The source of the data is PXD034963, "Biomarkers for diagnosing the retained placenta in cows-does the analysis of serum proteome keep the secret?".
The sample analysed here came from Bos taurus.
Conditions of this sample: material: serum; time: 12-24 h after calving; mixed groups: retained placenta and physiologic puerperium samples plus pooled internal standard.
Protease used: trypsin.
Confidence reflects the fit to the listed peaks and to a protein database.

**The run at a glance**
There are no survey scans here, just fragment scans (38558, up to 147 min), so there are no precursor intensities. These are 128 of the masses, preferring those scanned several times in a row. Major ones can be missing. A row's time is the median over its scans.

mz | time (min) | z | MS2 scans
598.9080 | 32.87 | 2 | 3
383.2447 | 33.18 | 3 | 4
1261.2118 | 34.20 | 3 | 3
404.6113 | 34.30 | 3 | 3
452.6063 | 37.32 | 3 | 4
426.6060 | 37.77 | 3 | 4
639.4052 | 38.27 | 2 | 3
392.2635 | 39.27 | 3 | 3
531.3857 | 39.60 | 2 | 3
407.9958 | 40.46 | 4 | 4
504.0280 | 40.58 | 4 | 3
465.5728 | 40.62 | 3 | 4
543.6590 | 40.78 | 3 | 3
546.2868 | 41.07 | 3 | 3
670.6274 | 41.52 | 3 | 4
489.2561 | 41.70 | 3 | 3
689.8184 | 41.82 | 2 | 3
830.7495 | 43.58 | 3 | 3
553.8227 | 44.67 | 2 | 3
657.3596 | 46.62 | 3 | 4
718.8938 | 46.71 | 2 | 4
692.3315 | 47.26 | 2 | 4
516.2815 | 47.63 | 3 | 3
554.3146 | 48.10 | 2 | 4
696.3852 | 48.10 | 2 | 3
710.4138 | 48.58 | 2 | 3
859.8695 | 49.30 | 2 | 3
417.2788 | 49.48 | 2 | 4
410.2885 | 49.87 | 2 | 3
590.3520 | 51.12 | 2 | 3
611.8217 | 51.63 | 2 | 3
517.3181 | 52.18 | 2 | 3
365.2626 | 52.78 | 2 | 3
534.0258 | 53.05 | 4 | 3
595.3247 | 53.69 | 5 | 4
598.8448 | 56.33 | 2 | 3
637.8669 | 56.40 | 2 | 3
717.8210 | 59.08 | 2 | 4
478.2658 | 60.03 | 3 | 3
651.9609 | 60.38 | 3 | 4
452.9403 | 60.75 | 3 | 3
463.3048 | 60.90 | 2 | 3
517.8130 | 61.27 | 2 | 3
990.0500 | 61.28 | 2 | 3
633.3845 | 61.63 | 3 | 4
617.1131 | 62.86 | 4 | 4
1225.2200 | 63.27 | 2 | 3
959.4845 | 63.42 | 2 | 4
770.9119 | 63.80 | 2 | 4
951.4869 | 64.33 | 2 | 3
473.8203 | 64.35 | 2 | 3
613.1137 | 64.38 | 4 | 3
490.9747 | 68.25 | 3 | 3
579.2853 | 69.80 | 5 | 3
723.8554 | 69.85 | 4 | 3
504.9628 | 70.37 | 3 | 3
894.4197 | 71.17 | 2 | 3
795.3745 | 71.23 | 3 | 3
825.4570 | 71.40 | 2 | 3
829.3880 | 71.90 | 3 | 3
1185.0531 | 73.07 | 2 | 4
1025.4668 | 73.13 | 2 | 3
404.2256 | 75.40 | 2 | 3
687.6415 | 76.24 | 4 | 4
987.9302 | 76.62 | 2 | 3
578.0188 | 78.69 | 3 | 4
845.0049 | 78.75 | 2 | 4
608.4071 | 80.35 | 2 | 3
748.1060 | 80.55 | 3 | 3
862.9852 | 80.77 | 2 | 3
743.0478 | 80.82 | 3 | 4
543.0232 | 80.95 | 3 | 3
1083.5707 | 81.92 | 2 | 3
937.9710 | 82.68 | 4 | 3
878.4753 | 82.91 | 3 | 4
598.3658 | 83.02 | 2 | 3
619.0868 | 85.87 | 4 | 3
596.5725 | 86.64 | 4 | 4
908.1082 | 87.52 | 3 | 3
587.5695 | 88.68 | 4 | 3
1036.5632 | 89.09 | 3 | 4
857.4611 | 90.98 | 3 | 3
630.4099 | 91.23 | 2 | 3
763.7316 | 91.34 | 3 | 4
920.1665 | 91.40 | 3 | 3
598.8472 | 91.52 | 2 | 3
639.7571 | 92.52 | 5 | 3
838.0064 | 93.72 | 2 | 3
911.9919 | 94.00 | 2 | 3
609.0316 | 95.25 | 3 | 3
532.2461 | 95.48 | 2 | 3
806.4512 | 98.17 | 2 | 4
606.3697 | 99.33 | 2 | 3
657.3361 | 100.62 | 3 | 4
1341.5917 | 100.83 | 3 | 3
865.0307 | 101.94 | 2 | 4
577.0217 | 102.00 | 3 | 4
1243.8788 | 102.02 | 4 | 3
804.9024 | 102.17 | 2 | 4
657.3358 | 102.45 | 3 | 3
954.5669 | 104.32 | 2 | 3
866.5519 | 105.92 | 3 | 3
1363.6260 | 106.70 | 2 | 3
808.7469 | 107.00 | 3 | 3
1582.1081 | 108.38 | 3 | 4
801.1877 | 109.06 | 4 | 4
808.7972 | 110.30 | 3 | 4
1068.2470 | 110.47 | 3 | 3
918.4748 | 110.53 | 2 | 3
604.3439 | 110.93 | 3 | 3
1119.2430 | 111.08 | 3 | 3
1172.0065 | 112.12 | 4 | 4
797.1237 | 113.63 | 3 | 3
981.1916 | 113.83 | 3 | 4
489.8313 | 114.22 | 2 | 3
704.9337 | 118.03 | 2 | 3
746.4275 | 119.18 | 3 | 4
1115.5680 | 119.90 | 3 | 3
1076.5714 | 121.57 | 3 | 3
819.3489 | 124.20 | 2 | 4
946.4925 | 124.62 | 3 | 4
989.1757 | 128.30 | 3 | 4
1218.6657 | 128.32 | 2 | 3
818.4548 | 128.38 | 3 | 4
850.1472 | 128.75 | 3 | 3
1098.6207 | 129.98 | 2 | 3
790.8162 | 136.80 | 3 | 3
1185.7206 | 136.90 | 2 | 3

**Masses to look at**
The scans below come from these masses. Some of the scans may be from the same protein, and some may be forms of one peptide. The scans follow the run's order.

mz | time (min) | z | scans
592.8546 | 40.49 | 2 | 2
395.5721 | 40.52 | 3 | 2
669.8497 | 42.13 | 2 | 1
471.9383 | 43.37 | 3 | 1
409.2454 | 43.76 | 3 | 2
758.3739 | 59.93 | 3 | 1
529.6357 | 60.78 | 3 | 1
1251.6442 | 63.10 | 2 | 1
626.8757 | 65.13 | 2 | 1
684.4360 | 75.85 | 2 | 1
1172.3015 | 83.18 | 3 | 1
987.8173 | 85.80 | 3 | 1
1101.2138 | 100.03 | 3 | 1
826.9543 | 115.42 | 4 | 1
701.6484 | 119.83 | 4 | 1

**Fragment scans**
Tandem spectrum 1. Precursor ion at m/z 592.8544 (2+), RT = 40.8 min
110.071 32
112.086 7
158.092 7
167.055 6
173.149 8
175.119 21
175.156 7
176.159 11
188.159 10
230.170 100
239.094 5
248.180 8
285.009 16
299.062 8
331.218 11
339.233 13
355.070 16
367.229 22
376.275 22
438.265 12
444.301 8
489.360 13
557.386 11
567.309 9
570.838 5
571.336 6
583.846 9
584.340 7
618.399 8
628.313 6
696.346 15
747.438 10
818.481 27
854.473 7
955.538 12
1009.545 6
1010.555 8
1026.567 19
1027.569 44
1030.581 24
Rank 1: (tmt)-TLIHGATSR (confidence 75%) / something unlisted (confidence 25%)
Identified fragments:
175.119: y1
628.313: y6
854.473: y8
331.218: b1
444.301: b2
557.386: b3
158.092: y1-NH3
367.229: b5-H2O²⁺
583.846: precursor-H2O²⁺
584.340: precursor-NH3²⁺
110.071: H immonium
112.086: R-NH3 immonium
230.170: intact tag

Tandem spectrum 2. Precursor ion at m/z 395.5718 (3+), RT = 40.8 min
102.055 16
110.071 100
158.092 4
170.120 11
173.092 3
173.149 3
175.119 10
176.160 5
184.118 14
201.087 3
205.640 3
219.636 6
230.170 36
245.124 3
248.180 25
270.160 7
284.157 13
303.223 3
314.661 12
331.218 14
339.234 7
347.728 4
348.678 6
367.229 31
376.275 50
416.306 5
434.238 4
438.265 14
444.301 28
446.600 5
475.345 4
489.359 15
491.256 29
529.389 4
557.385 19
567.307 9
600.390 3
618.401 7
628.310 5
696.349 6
Rank 1: (tmt)-TLIHGATSR (confidence 75%) / something unlisted (confidence 25%)
Identified fragments:
175.119: y1
434.238: y4
491.256: y5
628.310: y6
314.661: y6²⁺
331.218: b1
444.301: b2
557.385: b3
347.728: b4²⁺
158.092: y1-NH3
245.124: y2-NH3
367.229: b5-H2O²⁺
303.223: a1
416.306: a2
529.389: a3
173.092: AT internal
110.071: H immonium
230.170: intact tag

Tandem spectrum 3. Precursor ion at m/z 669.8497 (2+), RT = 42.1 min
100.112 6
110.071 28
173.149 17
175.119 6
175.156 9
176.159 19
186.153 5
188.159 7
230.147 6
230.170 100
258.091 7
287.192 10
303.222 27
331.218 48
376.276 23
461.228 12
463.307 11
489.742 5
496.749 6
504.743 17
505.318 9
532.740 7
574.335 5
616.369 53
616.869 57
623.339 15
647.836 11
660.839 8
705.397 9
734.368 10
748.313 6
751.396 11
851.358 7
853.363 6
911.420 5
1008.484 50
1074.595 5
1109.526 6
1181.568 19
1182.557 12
Rank 1: (tmt)-TPC(cam)QC(cam)SK(tmt) (confidence 99%)
Identified fragments:
376.276: y1
463.307: y2
623.339: y3
751.396: y4
911.420: y5
1008.484: y6
504.743: y6²⁺
331.218: b1
734.368: y4-NH3
303.222: a1
660.839: precursor-H2O²⁺
230.170: intact tag

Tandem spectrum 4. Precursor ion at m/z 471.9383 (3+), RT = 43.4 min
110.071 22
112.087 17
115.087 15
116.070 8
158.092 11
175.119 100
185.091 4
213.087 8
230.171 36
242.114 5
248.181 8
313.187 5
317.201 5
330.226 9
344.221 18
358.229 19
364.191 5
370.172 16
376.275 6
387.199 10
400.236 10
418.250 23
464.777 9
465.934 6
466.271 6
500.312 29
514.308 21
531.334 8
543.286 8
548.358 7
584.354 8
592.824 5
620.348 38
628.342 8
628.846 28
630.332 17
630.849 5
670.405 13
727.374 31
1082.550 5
Rank 1: (tmt)-STIRPSGVPDR (confidence 99%)
Identified fragments:
175.119: y1
387.199: y3
543.286: y5
727.374: y7
364.191: y7²⁺
317.201: b1
418.250: b2
531.334: b3
344.221: b4²⁺
464.777: b7²⁺
514.308: b8²⁺
620.348: b10²⁺
158.092: y1-NH3
370.172: y3-NH3
400.236: b2-H2O
670.405: b4-NH3
465.934: precursor-H2O³⁺
185.091: PS internal
213.087: PD internal
242.114: PSG internal
112.087: R-NH3 immonium
230.171: intact tag
466.271: precursor-H2O³⁺ iso1

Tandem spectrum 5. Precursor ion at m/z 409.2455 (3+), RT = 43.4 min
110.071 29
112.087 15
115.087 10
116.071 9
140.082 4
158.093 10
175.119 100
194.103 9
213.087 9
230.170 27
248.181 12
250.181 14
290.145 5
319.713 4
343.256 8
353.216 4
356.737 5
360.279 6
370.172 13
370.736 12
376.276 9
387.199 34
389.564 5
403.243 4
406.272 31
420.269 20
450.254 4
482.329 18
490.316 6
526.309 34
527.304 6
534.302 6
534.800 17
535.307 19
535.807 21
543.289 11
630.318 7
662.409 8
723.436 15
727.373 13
Compared with scan 4, the neutral mass is about 188.08 Da lighter. Shared peaks include that scan's y1, y3, y5 and y7. Shifted by that mass, divided by the ion's charge: scan 4's b3 to 343.256 (b1 here), b4²⁺ to 250.181 (b2²⁺ here), b7²⁺ to 370.736 (b5²⁺ here), b8²⁺ to 420.269 (b6²⁺ here), b10²⁺ to 526.309 (b8²⁺ here).
Rank 1: (tmt)-IRPSGVPDR (confidence 99%)
Identified fragments:
175.119: y1
290.145: y2
387.199: y3
194.103: y3²⁺
543.289: y5
630.318: y6
727.373: y7
343.256: b1
250.181: b2²⁺
370.736: b5²⁺
420.269: b6²⁺
526.309: b8²⁺
158.093: y1-NH3
370.172: y3-NH3
482.329: b2-NH3
723.436: b5-NH3
403.243: precursor-H2O³⁺
213.087: PD internal
112.087: R-NH3 immonium
230.170: intact tag

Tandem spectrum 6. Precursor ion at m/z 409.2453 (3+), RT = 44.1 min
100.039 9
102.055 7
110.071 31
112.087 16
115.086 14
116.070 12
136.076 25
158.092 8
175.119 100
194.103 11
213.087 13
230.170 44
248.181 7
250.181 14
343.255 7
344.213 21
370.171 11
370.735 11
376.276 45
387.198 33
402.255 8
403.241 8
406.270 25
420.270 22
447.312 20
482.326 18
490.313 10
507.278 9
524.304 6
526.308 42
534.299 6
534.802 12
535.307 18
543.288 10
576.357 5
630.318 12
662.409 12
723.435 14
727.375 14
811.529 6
The same precursor as scan 5. Recurring here: that scan's b6²⁺, b8²⁺, y1, y3, y3²⁺, y5, y6 and y7.
Rank 1: (tmt)-IRPSGVPDR (confidence 99%)
Identified fragments:
175.119: y1
387.198: y3
194.103: y3²⁺
543.288: y5
630.318: y6
727.375: y7
343.255: b1
250.181: b2²⁺
370.735: b5²⁺
420.270: b6²⁺
526.308: b8²⁺
158.092: y1-NH3
370.171: y3-NH3
482.326: b2-NH3
723.435: b5-NH3
403.241: precursor-H2O³⁺
213.087: PD internal
112.087: R-NH3 immonium
230.170: intact tag

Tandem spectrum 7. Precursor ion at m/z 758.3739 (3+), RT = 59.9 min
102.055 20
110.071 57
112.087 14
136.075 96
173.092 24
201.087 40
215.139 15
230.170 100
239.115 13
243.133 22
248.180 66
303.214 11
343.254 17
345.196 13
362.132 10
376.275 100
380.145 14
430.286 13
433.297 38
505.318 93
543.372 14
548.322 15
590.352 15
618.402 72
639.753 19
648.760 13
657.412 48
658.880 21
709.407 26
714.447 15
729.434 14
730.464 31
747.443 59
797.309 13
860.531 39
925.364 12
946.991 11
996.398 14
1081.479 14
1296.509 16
Rank 1: AEAGDSHEQASGSSVLELEK(tmt) (confidence 90%)
Identified fragments:
376.275: y1
505.318: y2
618.402: y3
747.443: y4
860.531: y5
201.087: b2
797.309: b8
925.364: b9
996.398: b10
729.434: y4-H2O
1296.509: b14-H2O
648.760: b14-H2O²⁺
173.092: a2
215.139: LE-CO internal
243.133: LE internal
102.055: E immonium
110.071: H immonium
230.170: intact tag

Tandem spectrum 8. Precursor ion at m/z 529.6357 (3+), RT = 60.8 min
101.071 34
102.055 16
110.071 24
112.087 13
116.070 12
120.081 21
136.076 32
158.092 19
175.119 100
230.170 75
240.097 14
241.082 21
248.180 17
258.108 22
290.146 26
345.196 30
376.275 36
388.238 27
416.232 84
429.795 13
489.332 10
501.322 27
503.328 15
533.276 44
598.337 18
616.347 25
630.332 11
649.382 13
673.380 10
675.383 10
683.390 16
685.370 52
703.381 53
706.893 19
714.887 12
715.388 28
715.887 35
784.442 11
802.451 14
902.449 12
Rank 1: (tmt)-GK(tmt)ITFYEDR (confidence 98%)
Identified fragments:
175.119: y1
290.146: y2
429.795: b4²⁺
503.328: b5²⁺
649.382: b7²⁺
706.893: b8²⁺
158.092: y1-NH3
102.055: E immonium
112.087: R-NH3 immonium
120.081: F immonium
136.076: Y immonium
230.170: intact tag

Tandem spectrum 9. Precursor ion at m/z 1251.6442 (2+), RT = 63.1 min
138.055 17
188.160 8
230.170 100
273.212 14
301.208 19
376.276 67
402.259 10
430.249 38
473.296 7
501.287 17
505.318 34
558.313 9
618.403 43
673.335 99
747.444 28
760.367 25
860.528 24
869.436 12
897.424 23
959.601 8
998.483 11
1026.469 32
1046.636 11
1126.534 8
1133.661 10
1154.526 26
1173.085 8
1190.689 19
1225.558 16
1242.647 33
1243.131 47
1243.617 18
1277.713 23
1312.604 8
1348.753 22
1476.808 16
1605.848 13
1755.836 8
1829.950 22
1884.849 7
Against scan 7, this peptide measures about 229.17 Da heavier. Shared peaks include scan 7's y1, y2, y3, y4 and y5. Shifted by that mass: scan 7's b2 to 430.249, b8 to 1026.469, b9 to 1154.526, b10 to 1225.558.
Rank 1: (tmt)-AEAGDSHEQASGSSVLELEK(tmt) (confidence 99%)
Identified fragments:
376.276: y1
505.318: y2
618.403: y3
747.444: y4
860.528: y5
959.601: y6
1046.636: y7
1133.661: y8
1190.689: y9
1277.713: y10
1348.753: y11
1476.808: y12
1605.848: y13
1829.950: y15
301.208: b1
430.249: b2
501.287: b3
558.313: b4
673.335: b5
760.367: b6
897.424: b7
1026.469: b8
1154.526: b9
1225.558: b10
1312.604: b11
1755.836: b16
273.212: a1
402.259: a2
473.296: a3
869.436: a7
1126.534: a9
1243.131: precursor-NH3²⁺
230.170: intact tag

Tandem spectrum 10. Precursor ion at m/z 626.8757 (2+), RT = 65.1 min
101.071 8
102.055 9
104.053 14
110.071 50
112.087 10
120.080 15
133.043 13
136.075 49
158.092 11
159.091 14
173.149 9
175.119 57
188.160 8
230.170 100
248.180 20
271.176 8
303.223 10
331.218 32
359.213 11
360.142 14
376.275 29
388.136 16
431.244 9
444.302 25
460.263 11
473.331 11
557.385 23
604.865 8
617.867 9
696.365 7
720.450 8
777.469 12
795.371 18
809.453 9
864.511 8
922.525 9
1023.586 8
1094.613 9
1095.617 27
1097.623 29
Rank 1: (tmt)-TIIYGSTIR (confidence 99%)
Identified fragments:
175.119: y1
696.365: y6
809.453: y7
922.525: y8
331.218: b1
444.302: b2
557.385: b3
720.450: b4
777.469: b5
864.511: b6
158.092: y1-NH3
271.176: y2-NH3
303.223: a1
617.867: precursor-H2O²⁺
112.087: R-NH3 immonium
136.075: Y immonium
230.170: intact tag

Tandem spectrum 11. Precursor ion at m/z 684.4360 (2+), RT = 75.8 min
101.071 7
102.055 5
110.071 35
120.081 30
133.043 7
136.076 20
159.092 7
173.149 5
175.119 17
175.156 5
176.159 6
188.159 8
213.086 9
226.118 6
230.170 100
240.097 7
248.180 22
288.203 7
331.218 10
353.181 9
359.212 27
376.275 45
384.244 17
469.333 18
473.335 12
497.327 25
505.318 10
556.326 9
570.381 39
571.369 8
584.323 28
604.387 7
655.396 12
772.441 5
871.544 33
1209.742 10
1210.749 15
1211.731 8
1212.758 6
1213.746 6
Rank 1: (tmt)-PGLPGLVEK(tmt) (confidence 99%)
Identified fragments:
376.275: y1
505.318: y2
604.387: y3
871.544: y6
384.244: b2
497.327: b3
469.333: a3
102.055: E immonium
230.170: intact tag

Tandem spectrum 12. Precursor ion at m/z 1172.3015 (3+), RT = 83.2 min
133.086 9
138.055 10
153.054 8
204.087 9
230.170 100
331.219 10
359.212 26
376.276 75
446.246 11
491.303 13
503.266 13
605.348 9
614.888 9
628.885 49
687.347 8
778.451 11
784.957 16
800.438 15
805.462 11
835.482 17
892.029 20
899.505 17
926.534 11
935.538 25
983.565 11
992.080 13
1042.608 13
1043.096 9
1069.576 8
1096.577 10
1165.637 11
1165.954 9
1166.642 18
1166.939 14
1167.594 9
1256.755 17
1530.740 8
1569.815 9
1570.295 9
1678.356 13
Rank 1: (tmt)-ESGPSLVK(tmt)PSQTLSLTC(cam)TTSGFSLSDK(tmt) (confidence 75%) / something unlisted (confidence 25%)
Identified fragments:
376.276: y1
491.303: y2
778.451: y5
1069.576: y8
359.212: b1
446.246: b2
503.266: b3
687.347: b5
800.438: b6
899.505: b7
1256.755: b8
628.885: b8²⁺
784.957: b11²⁺
835.482: b12²⁺
892.029: b13²⁺
935.538: b14²⁺
992.080: b15²⁺
1042.608: b16²⁺
926.534: b14-H2O²⁺
983.565: b15-NH3²⁺
331.219: a1
230.170: intact tag

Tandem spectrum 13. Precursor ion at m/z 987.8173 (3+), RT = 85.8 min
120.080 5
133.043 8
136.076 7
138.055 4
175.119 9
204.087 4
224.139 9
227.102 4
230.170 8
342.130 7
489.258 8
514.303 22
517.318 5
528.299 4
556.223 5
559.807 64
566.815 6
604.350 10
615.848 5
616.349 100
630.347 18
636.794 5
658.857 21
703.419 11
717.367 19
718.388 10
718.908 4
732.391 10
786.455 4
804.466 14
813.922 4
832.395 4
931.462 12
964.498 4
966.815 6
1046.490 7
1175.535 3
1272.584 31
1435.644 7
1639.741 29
Rank 1: unassigned

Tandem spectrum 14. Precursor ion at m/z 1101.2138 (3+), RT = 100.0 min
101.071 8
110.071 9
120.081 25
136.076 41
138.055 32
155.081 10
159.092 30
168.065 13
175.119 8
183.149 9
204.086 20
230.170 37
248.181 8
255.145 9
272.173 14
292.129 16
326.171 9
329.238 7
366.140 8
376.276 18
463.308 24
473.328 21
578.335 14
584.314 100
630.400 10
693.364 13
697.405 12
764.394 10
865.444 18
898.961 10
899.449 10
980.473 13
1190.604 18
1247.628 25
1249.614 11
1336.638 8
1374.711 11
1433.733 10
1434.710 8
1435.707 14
Rank 1: (tmt)-VSITC(cam)SGSNNNIGSYAVGWYQQVPGSGLR selected as M+1 (confidence 55%) / something unlisted (confidence 45%)
Identified fragments:
175.119: y1
329.238: b1
630.400: b4
1249.614: b10
101.071: Q immonium
136.076: Y immonium
159.092: W immonium
230.170: intact tag

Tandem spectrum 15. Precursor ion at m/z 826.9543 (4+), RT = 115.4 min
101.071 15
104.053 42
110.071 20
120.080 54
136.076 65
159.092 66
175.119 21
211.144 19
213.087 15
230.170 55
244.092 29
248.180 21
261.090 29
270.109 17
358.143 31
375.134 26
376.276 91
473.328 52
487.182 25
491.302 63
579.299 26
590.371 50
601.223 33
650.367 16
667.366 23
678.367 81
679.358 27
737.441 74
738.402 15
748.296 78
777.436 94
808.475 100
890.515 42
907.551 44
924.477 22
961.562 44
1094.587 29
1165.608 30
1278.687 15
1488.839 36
Rank 1: (tmt)-EYGVVLAPDGSTVAVEPLLAGLWAGLQGHR (confidence 90%)
Identified fragments:
175.119: y1
667.366: y6
738.402: y7
924.477: y8
1094.587: y10
1165.608: y11
1278.687: y12
1488.839: y14
579.299: b3
678.367: b4
777.436: b5
890.515: b6
961.562: b7
650.367: a4
270.109: PDG internal
101.071: Q immonium
110.071: H immonium
136.076: Y immonium
159.092: W immonium
230.170: intact tag

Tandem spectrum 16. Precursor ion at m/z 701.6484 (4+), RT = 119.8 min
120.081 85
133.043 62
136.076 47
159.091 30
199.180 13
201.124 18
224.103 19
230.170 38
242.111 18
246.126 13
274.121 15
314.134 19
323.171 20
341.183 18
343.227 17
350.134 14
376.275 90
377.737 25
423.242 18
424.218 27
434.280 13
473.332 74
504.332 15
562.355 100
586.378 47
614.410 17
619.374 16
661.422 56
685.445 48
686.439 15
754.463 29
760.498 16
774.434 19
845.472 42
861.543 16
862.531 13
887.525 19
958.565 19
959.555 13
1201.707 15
Rank 1: (tmt)-VNTIPGFDGVVK(tmt)DADEAVRIAR selected as M+3 (confidence 25%) / something unlisted (confidence 75%)
Identified fragments:
614.410: y5
685.445: y6
343.227: y6²⁺
754.463: b5
958.565: b7
120.081: F immonium
230.170: intact tag

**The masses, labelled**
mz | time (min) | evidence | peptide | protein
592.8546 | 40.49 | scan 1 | (tmt)-TLIHGATSR (uncertain) | -
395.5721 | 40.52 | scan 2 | (tmt)-TLIHGATSR (uncertain) | -
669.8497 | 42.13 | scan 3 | (tmt)-TPC(cam)QC(cam)SK(tmt) | Ig-like domain-containing protein (A0A3Q1LPG0)
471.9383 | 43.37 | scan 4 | (tmt)-STIRPSGVPDR | Ig lamda chain variable region (A0A6B9SBP8)
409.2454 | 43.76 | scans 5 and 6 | (tmt)-IRPSGVPDR | Ig lamda chain variable region (A0A6B9SBP8)
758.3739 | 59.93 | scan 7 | AEAGDSHEQASGSSVLELEK(tmt) | Protein HP-25 homolog 1 (Q2KIX7)
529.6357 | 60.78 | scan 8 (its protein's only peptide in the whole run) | (tmt)-GK(tmt)ITFYEDR | CRYGA (or a close relative) (rests on one peptide)
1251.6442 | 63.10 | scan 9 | (tmt)-AEAGDSHEQASGSSVLELEK(tmt) | Protein HP-25 homolog 1 (Q2KIX7)
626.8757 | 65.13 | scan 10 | (tmt)-TIIYGSTIR | Ig lamda chain variable region (A0A6B9SBP8)
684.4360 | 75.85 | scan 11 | (tmt)-PGLPGLVEK(tmt) | Protein HP-25 homolog 1 (Q2KIX7)
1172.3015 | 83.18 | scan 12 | (tmt)-ESGPSLVK(tmt)PSQTLSLTC(cam)TTSGFSLSDK(tmt) (uncertain) | -
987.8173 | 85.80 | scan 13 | unknown | -
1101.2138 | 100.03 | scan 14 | (tmt)-VSITC(cam)SGSNNNIGSYAVGWYQQVPGSGLR selected as M+1 (uncertain) | Ig lamda chain variable region (A0A6B9SBP8), if the peptide is right
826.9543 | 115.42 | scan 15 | (tmt)-EYGVVLAPDGSTVAVEPLLAGLWAGLQGHR | PGLYRP2
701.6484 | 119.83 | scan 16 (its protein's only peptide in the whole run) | (tmt)-VNTIPGFDGVVK(tmt)DADEAVRIAR selected as M+3 (only a guess) | PCCA, if the peptide is right (rests on one peptide)

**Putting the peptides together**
- Scans 4, 5, 6 and 10: 3 peptides of Ig lamda chain variable region (A0A6B9SBP8). These scans cover residues 49-64 of its 113 residues. Scan 14 may belong here too.
- Scans 7, 9 and 11: 2 peptides of Protein HP-25 homolog 1 (Q2KIX7). These scans cover residues 72-80 and 161-180 of its 212 residues.